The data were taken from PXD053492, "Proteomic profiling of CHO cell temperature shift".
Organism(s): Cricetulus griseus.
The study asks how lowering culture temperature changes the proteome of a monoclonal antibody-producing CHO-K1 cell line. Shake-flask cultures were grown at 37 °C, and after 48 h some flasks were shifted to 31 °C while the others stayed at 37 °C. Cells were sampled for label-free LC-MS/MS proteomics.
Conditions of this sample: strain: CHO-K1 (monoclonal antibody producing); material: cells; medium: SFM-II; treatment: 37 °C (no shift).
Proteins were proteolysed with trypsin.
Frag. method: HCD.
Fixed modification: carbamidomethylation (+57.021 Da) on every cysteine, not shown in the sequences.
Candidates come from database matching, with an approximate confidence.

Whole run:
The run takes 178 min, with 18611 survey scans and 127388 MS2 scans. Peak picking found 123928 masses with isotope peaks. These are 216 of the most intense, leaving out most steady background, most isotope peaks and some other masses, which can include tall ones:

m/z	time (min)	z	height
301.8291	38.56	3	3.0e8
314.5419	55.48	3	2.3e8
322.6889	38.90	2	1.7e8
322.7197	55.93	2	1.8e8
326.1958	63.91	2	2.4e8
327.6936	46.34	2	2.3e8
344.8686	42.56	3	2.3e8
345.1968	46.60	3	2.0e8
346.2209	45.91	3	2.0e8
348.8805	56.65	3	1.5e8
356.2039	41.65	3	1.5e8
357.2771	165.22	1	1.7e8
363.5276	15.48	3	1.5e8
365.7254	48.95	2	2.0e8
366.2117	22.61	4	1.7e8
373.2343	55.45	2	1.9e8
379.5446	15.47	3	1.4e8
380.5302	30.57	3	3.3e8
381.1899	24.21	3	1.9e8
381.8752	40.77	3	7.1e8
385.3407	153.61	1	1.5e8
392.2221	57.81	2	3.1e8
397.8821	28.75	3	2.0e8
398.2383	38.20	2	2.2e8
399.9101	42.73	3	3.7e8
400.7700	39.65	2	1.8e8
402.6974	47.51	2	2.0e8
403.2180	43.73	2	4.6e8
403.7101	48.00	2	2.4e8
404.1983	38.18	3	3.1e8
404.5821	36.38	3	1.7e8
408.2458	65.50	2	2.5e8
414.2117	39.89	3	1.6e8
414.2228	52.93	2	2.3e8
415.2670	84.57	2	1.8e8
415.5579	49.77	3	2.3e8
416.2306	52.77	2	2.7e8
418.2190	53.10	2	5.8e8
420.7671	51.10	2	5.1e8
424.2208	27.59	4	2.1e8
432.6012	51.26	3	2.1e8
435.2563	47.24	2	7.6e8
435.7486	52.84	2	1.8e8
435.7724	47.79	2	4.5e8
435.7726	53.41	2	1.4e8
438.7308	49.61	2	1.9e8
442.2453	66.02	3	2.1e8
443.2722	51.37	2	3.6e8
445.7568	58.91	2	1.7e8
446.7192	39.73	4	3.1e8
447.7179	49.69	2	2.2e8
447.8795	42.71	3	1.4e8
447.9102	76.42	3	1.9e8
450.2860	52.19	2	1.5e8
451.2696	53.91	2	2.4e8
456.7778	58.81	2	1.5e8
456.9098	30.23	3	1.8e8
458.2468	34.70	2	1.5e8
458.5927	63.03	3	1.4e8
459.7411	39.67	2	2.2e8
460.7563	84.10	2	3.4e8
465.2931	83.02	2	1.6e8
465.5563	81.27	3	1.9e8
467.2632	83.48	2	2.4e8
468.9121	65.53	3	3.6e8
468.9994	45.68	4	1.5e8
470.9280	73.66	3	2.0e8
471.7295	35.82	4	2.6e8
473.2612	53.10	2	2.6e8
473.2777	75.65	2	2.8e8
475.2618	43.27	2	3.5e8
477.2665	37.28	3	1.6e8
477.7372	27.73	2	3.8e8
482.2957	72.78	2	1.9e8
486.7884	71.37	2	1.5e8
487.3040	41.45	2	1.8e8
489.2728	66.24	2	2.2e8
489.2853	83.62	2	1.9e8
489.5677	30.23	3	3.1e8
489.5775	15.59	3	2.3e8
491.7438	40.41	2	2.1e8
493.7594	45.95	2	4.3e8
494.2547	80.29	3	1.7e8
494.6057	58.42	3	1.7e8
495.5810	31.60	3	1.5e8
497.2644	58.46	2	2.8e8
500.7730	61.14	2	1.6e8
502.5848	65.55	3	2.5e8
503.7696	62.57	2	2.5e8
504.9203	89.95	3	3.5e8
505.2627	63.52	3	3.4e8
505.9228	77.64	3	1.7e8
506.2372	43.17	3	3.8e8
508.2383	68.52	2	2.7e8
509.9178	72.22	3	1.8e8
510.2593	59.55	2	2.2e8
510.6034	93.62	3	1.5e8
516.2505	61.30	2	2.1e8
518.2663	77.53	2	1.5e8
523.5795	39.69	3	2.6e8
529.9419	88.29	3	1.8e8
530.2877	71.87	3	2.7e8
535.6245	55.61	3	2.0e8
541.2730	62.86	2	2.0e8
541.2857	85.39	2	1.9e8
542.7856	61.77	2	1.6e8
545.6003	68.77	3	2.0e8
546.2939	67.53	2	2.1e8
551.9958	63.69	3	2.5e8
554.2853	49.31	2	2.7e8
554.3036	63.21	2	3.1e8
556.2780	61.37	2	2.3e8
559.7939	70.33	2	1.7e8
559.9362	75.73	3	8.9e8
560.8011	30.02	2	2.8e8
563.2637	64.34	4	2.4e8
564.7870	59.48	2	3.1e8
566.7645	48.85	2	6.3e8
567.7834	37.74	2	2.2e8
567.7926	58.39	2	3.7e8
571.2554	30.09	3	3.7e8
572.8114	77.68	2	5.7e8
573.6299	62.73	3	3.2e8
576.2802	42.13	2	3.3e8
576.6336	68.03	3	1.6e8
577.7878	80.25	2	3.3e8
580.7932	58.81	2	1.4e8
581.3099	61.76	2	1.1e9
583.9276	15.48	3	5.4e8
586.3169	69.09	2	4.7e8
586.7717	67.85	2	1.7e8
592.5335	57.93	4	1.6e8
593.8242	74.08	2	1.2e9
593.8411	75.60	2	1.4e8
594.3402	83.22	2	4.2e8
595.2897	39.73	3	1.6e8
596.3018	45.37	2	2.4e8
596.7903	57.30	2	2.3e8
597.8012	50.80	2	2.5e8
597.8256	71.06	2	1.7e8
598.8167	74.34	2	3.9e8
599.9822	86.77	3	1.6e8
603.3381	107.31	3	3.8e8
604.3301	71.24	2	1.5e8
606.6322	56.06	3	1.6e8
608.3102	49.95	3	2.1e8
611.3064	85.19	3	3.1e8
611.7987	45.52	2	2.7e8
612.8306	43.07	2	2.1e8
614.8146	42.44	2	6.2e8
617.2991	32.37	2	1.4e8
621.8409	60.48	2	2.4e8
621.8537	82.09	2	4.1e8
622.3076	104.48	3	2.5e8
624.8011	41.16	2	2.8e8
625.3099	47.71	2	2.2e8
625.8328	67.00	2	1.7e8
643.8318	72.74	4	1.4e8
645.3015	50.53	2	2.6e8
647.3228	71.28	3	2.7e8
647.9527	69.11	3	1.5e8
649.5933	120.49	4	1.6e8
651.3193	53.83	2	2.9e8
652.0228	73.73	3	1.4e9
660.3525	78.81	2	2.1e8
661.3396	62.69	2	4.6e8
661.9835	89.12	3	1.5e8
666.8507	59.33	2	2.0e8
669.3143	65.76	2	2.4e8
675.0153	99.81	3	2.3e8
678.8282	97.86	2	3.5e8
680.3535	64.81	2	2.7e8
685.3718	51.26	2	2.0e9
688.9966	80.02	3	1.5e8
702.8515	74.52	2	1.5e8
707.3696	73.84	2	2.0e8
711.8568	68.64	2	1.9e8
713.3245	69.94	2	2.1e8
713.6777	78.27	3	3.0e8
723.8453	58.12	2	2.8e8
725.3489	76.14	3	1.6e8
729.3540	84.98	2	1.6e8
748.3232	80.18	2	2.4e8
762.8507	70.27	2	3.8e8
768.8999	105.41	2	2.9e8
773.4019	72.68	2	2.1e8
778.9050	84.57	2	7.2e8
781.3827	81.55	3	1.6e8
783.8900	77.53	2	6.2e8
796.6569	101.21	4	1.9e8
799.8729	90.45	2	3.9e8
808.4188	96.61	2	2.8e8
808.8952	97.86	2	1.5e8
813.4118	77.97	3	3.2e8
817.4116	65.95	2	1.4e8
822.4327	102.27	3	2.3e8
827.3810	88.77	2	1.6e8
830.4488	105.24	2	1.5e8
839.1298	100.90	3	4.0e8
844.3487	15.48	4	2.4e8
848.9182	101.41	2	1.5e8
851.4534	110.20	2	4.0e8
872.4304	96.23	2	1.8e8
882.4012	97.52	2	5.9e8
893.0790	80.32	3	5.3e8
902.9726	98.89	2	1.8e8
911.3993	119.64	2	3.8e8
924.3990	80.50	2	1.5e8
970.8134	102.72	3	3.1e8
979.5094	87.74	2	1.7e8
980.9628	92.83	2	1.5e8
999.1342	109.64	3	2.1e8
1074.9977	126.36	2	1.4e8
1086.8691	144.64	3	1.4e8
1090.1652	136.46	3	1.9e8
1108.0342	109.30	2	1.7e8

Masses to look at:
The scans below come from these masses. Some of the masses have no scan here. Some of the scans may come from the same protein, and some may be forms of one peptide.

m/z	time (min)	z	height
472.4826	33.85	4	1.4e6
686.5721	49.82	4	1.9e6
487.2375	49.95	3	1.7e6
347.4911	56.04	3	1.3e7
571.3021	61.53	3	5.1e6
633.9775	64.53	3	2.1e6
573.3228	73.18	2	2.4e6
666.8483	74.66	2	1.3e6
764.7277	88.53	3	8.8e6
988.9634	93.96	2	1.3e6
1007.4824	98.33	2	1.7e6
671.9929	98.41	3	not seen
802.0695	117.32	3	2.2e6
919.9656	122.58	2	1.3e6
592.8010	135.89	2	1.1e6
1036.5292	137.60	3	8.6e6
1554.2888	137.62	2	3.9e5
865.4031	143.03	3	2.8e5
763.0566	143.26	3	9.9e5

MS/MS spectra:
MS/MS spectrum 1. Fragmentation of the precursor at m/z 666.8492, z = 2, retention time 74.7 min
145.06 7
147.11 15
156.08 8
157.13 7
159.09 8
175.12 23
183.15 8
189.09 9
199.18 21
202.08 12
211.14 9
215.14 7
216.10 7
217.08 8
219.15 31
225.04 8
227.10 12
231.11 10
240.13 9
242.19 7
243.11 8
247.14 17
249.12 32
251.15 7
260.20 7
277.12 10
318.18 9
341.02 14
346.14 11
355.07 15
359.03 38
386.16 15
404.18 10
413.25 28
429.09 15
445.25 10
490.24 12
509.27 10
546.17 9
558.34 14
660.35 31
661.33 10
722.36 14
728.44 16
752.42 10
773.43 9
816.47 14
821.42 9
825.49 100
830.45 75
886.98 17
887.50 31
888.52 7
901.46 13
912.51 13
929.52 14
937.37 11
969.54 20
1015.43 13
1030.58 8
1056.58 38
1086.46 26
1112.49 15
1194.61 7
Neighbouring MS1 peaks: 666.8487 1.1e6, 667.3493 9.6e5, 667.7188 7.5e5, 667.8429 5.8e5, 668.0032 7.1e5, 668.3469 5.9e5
Fragment ions:
175.12 y1
249.12 a2
277.12 b2
346.14 b3-H2O
413.25 y8++
445.25 y4
558.34 y5
728.44 y7
825.49 y8
912.51 y9
969.54 y10
1056.58 y11
First choice: EFSGSPGLLNGVR [0.99]

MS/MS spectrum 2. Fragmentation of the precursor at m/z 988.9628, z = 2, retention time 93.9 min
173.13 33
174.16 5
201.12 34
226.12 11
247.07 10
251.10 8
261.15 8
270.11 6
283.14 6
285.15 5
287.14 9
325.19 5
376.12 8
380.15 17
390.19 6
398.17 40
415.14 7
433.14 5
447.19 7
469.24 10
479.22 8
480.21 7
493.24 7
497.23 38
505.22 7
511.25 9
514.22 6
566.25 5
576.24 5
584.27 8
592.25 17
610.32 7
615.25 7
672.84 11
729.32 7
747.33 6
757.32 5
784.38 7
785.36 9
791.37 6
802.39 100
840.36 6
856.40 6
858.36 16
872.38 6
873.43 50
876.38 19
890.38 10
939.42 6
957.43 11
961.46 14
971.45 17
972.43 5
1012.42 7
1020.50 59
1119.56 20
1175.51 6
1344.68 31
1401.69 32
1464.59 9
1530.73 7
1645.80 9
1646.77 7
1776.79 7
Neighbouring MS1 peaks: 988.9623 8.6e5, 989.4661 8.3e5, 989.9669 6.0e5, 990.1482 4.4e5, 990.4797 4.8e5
Fragment ions:
173.13 a2
201.12 b2
226.12 internal-PQ
247.07 internal-MD
261.15 y2
283.14 internal-GPQ
325.19 internal-PQV
376.12 internal-MDE
390.19 y3
433.14 internal-MDEG
447.19 b4
505.22 y4
576.24 b5
592.25 y5
615.25 b6-H2O
672.84 y12++
784.38 y7-H2O
785.36 y7-NH3
802.39 y7
856.40 y8-NH3
858.36 b8
873.43 y8
939.42 b9-H2O
957.43 b9
1020.50 y9
1119.56 y10
1344.68 y12
1401.69 y13
1530.73 y14
1776.79 y16
First choice: TVMDEGPQVFAPLSDENK [0.99]

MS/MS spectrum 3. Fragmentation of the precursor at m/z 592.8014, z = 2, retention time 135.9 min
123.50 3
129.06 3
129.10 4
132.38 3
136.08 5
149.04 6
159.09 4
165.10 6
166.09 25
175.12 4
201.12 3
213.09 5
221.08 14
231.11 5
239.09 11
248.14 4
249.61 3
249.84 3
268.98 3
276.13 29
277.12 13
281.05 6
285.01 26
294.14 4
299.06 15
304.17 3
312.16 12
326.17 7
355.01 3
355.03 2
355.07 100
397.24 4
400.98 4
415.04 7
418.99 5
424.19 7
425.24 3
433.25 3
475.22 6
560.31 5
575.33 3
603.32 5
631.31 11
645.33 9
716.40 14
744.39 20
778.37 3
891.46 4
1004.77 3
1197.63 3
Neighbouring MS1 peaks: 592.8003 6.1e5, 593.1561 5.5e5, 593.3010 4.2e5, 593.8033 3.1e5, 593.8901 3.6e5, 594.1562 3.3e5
Fragment ions:
136.08 Imm-Y
166.09 y1
276.13 y2-H2O
277.12 y2-NH3
294.14 y2
304.17 internal-GVF
312.16 internal-PDV
326.17 b3
397.24 a4
424.19 y3-NH3
425.24 b4
475.22 internal-PDVY
631.31 internal-PDVYGV
645.33 b6
716.40 a7
744.39 b7
891.46 b8
First choice: LPDVYGVFQF [0.99]

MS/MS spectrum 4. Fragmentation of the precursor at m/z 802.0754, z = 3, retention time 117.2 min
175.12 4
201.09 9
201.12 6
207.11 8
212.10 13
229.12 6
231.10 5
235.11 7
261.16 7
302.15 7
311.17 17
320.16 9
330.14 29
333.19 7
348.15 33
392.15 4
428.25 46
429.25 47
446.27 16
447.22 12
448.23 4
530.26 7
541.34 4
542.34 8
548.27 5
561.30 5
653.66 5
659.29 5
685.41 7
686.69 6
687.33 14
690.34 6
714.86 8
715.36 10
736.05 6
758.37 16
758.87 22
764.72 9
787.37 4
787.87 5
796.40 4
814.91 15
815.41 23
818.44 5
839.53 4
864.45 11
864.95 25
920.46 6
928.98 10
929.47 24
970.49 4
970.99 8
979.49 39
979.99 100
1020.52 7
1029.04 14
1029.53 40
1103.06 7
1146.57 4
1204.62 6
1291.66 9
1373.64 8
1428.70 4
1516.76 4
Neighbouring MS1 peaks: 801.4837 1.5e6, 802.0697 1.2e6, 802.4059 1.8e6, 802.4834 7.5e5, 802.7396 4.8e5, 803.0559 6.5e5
Fragment ions:
175.12 y1
201.09 b2
201.12 internal-VT
207.11 internal-SF-CO
229.12 internal-EV
231.10 internal-TE
235.11 internal-SF
320.16 a3
330.14 b3-H2O
333.19 y3
348.15 b3
429.25 y4-NH3
446.27 y4
447.22 b4
530.26 b5-H2O
548.27 b5
561.30 y5
659.29 b6-H2O
690.34 y6
714.86 y13++
715.36 y13++ 13C
758.37 y14++
758.87 y14++ 13C
796.40 precursor-NH3+++
814.91 y15++
815.41 y15++ 13C
818.44 y7
864.45 y16++
920.46 y17-NH3++
928.98 y17++
929.47 y8-H2O
970.49 y18-H2O++
970.99 y18-NH3++
979.49 y18++
1020.52 y19-NH3++
1029.04 y19++
1204.62 y11
1291.66 y12
1428.70 y13
First choice: [Acetyl]-ASFVTEVLSHSGSLEKEDLGTR [0.90]

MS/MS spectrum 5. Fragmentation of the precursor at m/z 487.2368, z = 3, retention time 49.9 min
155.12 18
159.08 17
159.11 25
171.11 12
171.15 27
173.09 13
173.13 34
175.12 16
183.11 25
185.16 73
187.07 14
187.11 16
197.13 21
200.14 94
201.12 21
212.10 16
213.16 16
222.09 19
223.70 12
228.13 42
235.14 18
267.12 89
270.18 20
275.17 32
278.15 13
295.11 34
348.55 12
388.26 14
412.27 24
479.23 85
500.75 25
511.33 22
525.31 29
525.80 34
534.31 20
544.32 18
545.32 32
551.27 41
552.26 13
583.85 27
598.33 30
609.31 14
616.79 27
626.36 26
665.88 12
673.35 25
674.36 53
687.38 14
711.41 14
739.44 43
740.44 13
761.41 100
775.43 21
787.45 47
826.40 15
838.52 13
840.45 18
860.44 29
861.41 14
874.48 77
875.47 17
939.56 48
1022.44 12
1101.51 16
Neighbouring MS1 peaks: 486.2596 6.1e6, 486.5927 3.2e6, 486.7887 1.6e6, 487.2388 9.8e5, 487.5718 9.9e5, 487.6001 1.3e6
Fragment ions:
200.14 a2
228.13 b2
500.75 y8++
551.27 y9++
598.33 y5
616.79 y10++
711.41 y6
840.45 y7
First choice: NLMTCEIHNTVK [0.99]

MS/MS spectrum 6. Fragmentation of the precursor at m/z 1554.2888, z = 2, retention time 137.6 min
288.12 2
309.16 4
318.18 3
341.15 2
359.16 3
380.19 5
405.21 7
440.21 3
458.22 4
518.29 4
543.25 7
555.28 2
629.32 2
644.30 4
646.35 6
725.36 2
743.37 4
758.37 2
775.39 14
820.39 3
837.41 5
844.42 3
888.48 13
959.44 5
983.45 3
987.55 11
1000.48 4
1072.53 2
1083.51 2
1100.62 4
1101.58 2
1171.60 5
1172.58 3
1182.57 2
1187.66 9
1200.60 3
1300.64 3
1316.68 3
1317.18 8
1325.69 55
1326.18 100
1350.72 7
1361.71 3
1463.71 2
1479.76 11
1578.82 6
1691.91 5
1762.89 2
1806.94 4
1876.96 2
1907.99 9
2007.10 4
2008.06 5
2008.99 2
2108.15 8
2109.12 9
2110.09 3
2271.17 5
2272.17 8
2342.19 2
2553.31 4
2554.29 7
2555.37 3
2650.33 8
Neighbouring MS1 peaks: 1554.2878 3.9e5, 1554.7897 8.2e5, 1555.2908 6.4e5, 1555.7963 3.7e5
Fragment ions:
288.12 internal-GET
309.16 internal-PPN
318.18 y3
359.16 internal-GETA
380.19 internal-APPN
405.21 y4
440.21 b5-H2O
458.22 b5
518.29 y5
543.25 internal-PPNAY
555.28 b6
629.32 y6-NH3
644.30 internal-PPNAYT
646.35 y6
758.37 y7-NH3
775.39 y7
820.39 b9-NH3
837.41 b9
888.48 y8
983.45 b10-NH3
987.55 y9
1000.48 b10
1083.51 b11-H2O
1100.62 y10
1171.60 y21++
1182.57 b12-H2O
1187.66 y11
1200.60 b12
1316.68 y24-H2O++
1317.18 y24-NH3++
1325.69 y24++
1326.18 y24++ 13C
1350.72 y12
1479.76 y13
1578.82 y14
1691.91 y15
1806.94 y16
1907.99 y17
2007.10 y18
2108.15 y19
2271.17 y20
2272.17 y20 13C
2342.19 y21
2553.31 y23
2554.29 y23 13C
2650.33 y24
First choice: VGETAPPNAYTVTDLVEYSIVIEQLSNGK [0.99]

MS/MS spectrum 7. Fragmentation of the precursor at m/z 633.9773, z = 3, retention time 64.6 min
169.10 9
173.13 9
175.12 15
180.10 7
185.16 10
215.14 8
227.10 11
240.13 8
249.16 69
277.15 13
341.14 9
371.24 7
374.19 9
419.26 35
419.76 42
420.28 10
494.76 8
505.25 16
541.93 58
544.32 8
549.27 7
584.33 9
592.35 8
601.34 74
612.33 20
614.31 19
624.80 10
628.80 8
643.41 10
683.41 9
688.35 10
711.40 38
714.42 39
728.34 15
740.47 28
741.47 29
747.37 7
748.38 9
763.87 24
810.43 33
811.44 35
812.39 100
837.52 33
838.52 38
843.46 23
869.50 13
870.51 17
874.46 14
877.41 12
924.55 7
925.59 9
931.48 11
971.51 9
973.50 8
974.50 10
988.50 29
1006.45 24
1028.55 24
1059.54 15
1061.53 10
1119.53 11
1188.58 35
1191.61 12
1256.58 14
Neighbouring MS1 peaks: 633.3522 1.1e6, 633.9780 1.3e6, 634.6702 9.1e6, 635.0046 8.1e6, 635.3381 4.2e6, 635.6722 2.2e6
Fragment ions:
240.13 internal-PAA
249.16 a2
277.15 b2
505.25 internal-PAAQH
541.93 y14+++
549.27 y4
628.80 y10++
728.34 y12++
748.38 y6
763.87 y13++
812.39 y14++
877.41 y7
1006.45 y8
1119.53 y9
1256.58 y10
First choice: YIPAAQHLEEAQECLK [0.99]
Likely interfering peptide: VRPCVVYGGAEIGQQIR [z=3] - y1 175.12, y5 601.34, b5 612.33, b6 711.40, y6 714.42, y7 843.46, b7 874.46, b8 931.48, b9 988.50, y10 1028.55, b10 1059.54, b11 1188.58, y11 1191.61

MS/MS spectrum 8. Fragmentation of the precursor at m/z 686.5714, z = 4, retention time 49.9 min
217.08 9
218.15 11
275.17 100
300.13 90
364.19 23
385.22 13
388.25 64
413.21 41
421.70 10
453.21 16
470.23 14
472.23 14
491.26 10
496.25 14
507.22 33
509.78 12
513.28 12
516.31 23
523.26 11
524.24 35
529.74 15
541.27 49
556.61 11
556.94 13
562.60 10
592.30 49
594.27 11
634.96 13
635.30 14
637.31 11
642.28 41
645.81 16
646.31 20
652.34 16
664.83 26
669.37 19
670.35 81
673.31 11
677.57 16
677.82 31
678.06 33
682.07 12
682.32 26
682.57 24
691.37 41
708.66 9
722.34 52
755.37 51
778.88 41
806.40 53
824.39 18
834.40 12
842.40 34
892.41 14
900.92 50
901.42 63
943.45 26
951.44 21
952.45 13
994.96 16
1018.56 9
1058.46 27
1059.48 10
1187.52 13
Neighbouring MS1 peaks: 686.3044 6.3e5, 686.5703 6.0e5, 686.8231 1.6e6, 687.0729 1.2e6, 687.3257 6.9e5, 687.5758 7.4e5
Fragment ions:
217.08 internal-TD
421.70 b8++
453.21 internal-HDVT
472.23 b9++
491.26 y4
523.26 internal-KEQH
529.74 b10++
562.60 y14+++
592.30 y5
594.27 b11++
642.28 b6
664.83 y11++
682.07 precursor-H2O++++
682.32 precursor-NH3++++
682.57 precursor-NH3++++ 13C
691.37 y6
722.34 y12++
755.37 b7
778.88 y13++
806.40 y7
824.39 b8-H2O
834.40 y14-H2O++
842.40 b8
892.41 b16-NH3++
900.92 b16++
901.42 b16++ 13C
943.45 b9
951.44 y16++
994.96 y17++
1058.46 b10
1187.52 b11
First choice: SGPREDLSTDELDKEQHDVTNTTR [0.99]

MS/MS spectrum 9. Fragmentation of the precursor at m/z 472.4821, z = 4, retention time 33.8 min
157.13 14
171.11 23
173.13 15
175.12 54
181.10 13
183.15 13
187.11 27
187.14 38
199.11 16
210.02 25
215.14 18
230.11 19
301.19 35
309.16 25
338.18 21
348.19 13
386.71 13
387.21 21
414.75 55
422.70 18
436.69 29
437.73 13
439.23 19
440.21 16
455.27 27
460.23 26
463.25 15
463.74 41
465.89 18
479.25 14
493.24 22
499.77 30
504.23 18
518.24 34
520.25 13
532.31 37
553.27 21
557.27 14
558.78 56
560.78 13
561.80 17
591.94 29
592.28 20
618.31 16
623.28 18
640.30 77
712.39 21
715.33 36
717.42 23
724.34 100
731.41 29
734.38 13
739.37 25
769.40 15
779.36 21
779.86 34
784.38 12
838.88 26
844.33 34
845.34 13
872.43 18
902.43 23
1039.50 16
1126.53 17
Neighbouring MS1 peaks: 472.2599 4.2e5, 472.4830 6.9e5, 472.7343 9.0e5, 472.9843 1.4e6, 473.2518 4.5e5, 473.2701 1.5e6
Fragment ions:
175.12 y1
183.15 a2
338.18 y2
439.23 y3
493.24 b9++
520.25 y8++
553.27 y4
591.94 y15+++
623.28 y5-NH3
640.30 y5
715.33 y12-H2O++
724.34 y12++
739.37 y6
779.36 y13-H2O++
779.86 y13-NH3++
838.88 y14++
902.43 y7
1039.50 y8
1126.53 y9
First choice: LPTQPSHSHYVSNTYR [0.99]

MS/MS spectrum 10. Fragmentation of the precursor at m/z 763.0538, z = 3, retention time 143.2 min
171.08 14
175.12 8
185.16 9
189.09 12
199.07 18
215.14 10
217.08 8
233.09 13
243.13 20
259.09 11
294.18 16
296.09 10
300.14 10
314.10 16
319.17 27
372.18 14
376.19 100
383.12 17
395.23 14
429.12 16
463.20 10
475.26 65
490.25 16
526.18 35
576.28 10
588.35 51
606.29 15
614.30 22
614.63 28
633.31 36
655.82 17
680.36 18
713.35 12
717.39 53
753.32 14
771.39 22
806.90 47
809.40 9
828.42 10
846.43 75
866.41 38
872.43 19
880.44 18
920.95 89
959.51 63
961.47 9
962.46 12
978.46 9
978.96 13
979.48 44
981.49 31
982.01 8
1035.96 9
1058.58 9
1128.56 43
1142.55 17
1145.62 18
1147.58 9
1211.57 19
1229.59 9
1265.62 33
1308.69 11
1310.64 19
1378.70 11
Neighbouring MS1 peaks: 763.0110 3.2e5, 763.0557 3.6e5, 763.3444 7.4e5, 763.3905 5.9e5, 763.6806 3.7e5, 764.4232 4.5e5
Fragment ions:
175.12 y1
215.14 internal-LE-CO
243.13 internal-LE
259.09 internal-EE
319.17 y3
372.18 internal-LEE
376.19 y4
475.26 y5
588.35 y6
717.39 y7
753.32 b6
828.42 y8-H2O
846.43 y8
866.41 b7
959.51 y9
961.47 b8-H2O
962.46 b8-NH3
979.48 b8
1058.58 y10
1142.55 b9
1145.62 y11
1211.57 b10-H2O
1229.59 b10
1308.69 y12
1310.64 b11-H2O
First choice: YGFQEQLLYSVLEELVGSGR [0.99]
Likely interfering peptide: ESDDPMAYIHFTAEGEVTFK [z=3] - b2 217.08, y2 294.18, y3 395.23, y6 680.36, y7 809.40, y8 880.44, y9 981.49, y10 1128.56, y11 1265.62, y12 1378.70

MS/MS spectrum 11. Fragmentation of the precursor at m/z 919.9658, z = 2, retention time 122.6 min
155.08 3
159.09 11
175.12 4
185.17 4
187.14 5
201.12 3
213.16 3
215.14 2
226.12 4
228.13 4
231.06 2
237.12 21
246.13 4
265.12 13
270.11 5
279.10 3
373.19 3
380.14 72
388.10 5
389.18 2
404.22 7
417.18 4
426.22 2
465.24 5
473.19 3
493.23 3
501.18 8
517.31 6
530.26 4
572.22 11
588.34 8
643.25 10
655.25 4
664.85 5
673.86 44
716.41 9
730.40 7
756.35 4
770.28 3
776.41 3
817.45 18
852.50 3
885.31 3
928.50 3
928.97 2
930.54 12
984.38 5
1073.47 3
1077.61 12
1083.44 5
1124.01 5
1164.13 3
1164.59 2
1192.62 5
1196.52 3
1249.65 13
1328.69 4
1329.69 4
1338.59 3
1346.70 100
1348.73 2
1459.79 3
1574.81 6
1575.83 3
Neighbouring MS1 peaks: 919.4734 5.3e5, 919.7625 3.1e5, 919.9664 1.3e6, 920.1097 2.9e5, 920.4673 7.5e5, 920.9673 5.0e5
Fragment ions:
155.08 internal-PG
175.12 y1
187.14 internal-LT-CO
215.14 internal-LT
237.12 a2
265.12 b2
270.11 internal-PGD
279.10 internal-YD
380.14 b3
404.22 y3
417.18 internal-PGDF
465.24 a4
493.23 b4
517.31 y4
530.26 internal-PGDFL
588.34 y5
664.85 y12-H2O++
673.86 y12++
716.41 y6
730.40 y13++
817.45 y7
930.54 y8
1077.61 y9
1192.62 y10
1249.65 y11
1328.69 y12-H2O
1329.69 y12-H2O 13C
1346.70 y12
1459.79 y13
1574.81 y14
First choice: TYDLPGDFLTQALTQR [0.99]

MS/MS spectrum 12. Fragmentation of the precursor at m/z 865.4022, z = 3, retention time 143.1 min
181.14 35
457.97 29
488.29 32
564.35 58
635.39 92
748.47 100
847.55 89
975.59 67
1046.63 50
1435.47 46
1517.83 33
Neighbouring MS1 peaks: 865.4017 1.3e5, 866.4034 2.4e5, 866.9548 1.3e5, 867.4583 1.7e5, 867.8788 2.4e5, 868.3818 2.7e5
Fragment ions:
488.29 y8++
564.35 y4
635.39 y5
748.47 y6
847.55 y7
975.59 y8
1046.63 y9
1435.47 b12
First choice: SEEEEEEDEDVDLAQVLAYLLR [0.90]

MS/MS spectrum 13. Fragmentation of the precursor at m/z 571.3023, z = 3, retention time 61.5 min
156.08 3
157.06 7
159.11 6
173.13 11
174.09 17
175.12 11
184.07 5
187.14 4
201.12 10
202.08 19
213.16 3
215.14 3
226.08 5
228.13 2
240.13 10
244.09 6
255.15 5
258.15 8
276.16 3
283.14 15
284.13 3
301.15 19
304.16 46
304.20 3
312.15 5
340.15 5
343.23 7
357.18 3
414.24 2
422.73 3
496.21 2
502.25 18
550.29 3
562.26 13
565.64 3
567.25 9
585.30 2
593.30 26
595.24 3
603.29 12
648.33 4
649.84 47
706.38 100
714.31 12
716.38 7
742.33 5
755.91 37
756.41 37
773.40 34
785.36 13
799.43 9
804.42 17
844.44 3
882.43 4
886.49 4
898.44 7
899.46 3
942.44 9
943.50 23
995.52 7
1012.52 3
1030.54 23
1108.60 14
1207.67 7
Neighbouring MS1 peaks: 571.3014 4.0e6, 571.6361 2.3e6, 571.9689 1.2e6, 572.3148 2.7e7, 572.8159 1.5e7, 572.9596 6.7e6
Fragment ions:
173.13 internal-LS-CO
174.09 a2
175.12 y1
184.07 b2-H2O
201.12 internal-LS
202.08 b2
213.16 internal-VL
283.14 b3-H2O
284.13 b3-NH3
301.15 b3
304.16 y2
414.24 b4
593.30 y10++
649.84 y11++
706.38 y12++
755.91 y13++
756.41 y13++ 13C
799.43 y14++
942.44 y8
First choice: NSVLLSRPEISPDER [0.99]

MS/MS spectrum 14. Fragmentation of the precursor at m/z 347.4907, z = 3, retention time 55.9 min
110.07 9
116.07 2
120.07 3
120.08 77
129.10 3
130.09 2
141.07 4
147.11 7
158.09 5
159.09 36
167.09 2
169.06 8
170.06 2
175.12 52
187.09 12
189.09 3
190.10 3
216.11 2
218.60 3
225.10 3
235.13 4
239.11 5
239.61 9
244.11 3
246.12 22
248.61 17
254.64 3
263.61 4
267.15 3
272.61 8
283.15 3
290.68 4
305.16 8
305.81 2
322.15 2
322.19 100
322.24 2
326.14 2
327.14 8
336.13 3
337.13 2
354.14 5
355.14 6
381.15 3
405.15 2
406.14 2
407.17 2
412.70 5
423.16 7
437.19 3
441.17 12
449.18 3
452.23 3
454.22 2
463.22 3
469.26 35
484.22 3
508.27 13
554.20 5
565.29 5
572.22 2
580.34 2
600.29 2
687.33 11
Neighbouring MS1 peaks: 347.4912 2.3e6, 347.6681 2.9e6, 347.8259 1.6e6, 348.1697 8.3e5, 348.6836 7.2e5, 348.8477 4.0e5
Fragment ions:
110.07 Imm-H
120.08 Imm-F
158.09 y1-NH3
175.12 y1
189.09 a2
225.10 internal-HS
235.13 y3++
239.11 internal-TH
305.16 y2-NH3
322.19 y2
326.14 a3
336.13 b3-H2O
354.14 b3
412.70 y6++
423.16 b4-H2O
441.17 b4
452.23 y3-NH3
454.22 y7-H2O++
463.22 y7++
469.26 y3
554.20 b5-H2O
572.22 b5
600.29 y4
687.33 y5
First choice: DTHSMFFR [0.99]

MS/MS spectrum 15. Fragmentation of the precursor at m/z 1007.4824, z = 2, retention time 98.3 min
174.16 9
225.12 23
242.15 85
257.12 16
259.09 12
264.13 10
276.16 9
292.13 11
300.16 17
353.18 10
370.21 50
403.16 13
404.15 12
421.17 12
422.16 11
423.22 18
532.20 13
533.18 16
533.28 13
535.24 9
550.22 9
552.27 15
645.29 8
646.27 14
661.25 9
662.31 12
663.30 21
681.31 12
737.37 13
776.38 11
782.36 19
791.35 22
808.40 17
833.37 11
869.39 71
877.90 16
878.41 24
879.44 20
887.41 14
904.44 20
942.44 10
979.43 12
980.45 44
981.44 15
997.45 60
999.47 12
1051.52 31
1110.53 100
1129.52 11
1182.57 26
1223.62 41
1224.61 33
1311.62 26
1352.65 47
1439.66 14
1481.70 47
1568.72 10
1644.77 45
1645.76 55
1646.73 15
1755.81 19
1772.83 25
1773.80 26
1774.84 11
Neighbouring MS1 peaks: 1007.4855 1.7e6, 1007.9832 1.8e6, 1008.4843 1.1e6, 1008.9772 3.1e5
Fragment ions:
225.12 b2-NH3
242.15 b2
257.12 internal-QQ
259.09 internal-EE
264.13 internal-QY-CO
276.16 y2
292.13 internal-QY
353.18 b3-NH3
370.21 b3
403.16 internal-QYE-H2O
421.17 internal-QYE
422.16 internal-YEE
423.22 y3
533.28 b4
535.24 y4-NH3
552.27 y4
645.29 b5-NH3
662.31 b5
663.30 y5-H2O
681.31 y5
782.36 y6
791.35 b6
869.39 y7
877.90 y14-H2O++
878.41 y14-NH3++
887.41 b7-NH3
904.44 b7
942.44 y15-NH3++
979.43 y8-H2O
997.45 y8
1110.53 y9
1223.62 y10
1352.65 y11
1481.70 y12
1644.77 y13
1755.81 y14-NH3
1772.83 y14
First choice: LQQYEEIIQSTEEFEK [0.99]

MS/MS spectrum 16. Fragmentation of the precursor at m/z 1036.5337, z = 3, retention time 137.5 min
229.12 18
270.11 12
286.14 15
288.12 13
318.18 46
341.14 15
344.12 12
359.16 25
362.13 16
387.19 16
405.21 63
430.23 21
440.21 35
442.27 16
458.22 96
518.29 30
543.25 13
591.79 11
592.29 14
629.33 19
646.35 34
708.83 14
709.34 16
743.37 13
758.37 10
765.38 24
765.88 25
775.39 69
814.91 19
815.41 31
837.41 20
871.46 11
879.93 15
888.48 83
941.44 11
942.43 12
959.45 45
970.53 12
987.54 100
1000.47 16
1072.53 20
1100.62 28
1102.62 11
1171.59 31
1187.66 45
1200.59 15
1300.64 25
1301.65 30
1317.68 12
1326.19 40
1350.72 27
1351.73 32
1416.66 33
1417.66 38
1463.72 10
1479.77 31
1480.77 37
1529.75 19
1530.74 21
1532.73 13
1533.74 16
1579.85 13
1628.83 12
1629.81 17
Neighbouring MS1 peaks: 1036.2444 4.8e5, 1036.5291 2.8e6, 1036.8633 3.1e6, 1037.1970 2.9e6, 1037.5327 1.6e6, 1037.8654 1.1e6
Same neutral mass as scan 6, in a different charge state and at about the same time. Shared peaks include that scan's y6, y7, y8, y9, y10, y11, y12 and y13.
Fragment ions:
229.12 internal-DL
270.11 internal-GET-H2O
286.14 b3
288.12 internal-GET
318.18 y3
359.16 internal-GETA
387.19 b4
405.21 y4
430.23 a5
440.21 b5-H2O
458.22 b5
518.29 y5
629.33 y6-NH3
646.35 y6
758.37 y7-NH3
775.39 y7
837.41 b9
871.46 y8-NH3
888.48 y8
970.53 y9-NH3
987.54 y9
1000.47 b10
1100.62 y10
1187.66 y11
1200.59 b12
1301.65 b13
1350.72 y12
1351.73 y12 13C
1416.66 b14
1417.66 b14 13C
1479.77 y13
1480.77 y13 13C
1529.75 b15
1530.74 b15 13C
First choice: VGETAPPNAYTVTDLVEYSIVIEQLSNGK [0.99]

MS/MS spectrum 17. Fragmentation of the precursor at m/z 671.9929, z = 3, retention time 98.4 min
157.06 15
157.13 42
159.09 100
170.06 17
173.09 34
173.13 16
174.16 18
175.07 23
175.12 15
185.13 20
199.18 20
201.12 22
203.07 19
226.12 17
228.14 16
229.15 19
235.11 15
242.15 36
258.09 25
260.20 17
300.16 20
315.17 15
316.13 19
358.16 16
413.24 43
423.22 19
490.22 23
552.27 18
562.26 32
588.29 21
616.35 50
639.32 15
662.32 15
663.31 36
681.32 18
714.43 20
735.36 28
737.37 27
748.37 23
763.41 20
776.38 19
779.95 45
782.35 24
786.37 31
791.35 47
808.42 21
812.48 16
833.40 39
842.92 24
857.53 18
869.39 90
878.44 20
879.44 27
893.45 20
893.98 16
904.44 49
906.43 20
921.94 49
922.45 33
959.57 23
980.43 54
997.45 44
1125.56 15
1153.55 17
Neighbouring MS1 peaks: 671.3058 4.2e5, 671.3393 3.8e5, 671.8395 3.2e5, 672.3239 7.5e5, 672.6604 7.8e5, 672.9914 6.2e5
Same neutral mass as scan 15, at another charge and at about the same time. The peaks in common include scan 15's b6, b7, y3, y4, y5, y6, y7 and y8.
Fragment ions:
242.15 b2
423.22 y3
490.22 y8-H2O++
552.27 y4
662.32 b5
663.31 y5-H2O
681.32 y5
782.35 y6
791.35 b6
869.39 y7
904.44 b7
980.43 y8-NH3
997.45 y8
First choice: LQQYEEIIQSTEEFEK [0.99]

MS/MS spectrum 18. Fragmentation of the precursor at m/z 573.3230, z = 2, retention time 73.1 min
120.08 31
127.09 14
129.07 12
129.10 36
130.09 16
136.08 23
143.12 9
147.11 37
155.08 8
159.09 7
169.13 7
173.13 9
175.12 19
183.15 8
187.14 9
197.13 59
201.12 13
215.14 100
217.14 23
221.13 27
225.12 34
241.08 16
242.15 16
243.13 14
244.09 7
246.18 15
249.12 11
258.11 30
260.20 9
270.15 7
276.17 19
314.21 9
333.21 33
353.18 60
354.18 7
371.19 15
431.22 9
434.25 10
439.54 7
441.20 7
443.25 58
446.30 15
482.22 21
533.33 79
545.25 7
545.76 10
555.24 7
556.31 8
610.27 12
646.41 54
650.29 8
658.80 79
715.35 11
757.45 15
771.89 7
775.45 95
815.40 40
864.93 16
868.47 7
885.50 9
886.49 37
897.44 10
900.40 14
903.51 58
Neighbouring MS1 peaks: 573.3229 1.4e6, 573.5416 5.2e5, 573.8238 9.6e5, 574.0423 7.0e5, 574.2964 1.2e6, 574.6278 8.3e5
Fragment ions:
129.10 y1-H2O
130.09 y1-NH3
147.11 y1
173.13 internal-LS-CO
201.12 internal-LS
215.14 a2
225.12 b2-H2O
242.15 internal-LQ
243.13 b2
246.18 y2
258.11 internal-QE
314.21 internal-LSL
333.21 y3
353.18 b3-H2O
371.19 b3
443.25 y8-H2O++
446.30 y4
482.22 b4-H2O
533.33 y5
646.41 y6
757.45 y7-H2O
775.45 y7
885.50 y8-H2O
886.49 y8-NH3
903.51 y8
First choice: ELQELSLSVK [0.99]

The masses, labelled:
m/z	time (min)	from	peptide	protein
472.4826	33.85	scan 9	LPTQPSHSHYVSNTYR	Klhl22
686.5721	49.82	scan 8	SGPREDLSTDELDKEQHDVTNTTR	Ufl1
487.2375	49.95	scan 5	NLMTCEIHNTVK	Zw10
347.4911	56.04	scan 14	DTHSMFFR	Ddost
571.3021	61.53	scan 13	NSVLLSRPEISPDER	Sec24d
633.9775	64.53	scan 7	YIPAAQHLEEAQECLK	Zw10
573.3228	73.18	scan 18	ELQELSLSVK	Ufl1
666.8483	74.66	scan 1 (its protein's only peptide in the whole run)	EFSGSPGLLNGVR	Wdr89 (rests on one peptide)
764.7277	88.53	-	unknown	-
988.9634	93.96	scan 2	TVMDEGPQVFAPLSDENK	Zw10
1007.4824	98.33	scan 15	LQQYEEIIQSTEEFEK	Zw10
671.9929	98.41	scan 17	LQQYEEIIQSTEEFEK	Zw10
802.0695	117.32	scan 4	[Acetyl]-ASFVTEVLSHSGSLEKEDLGTR	Zw10
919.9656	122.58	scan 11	TYDLPGDFLTQALTQR	Ufl1
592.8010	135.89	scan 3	LPDVYGVFQF	Ddost
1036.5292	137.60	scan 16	VGETAPPNAYTVTDLVEYSIVIEQLSNGK	Ddost
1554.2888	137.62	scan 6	VGETAPPNAYTVTDLVEYSIVIEQLSNGK	Ddost
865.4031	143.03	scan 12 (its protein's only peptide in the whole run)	SEEEEEEDEDVDLAQVLAYLLR	Dcaf11 (rests on one peptide)
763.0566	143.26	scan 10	YGFQEQLLYSVLEELVGSGR	Ufl1

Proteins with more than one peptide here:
- Scans 2, 4, 5, 7, 15 and 17: 5 peptides of Centromere/kinetochore protein zw10 homolog (Zw10, G3ILM5). These scans cover residues 2-23, 131-146, 358-373, 413-424 and 688-705 of its 779 residues.
- Scans 3, 6, 14 and 16: 3 peptides of Dolichyl-diphosphooligosaccharide--protein glycosyltransferase 48 kDa subunit (Ddost, G3H9T1). These scans cover residues 43-50, 301-329 and 366-375 of its 441 residues.
- Scans 8, 10, 11 and 18: 4 peptides of E3 UFM1-protein ligase 1 (Ufl1, A0A8C2LM00). These scans cover residues 145-160, 210-229, 745-768 and 770-779 of its 793 residues.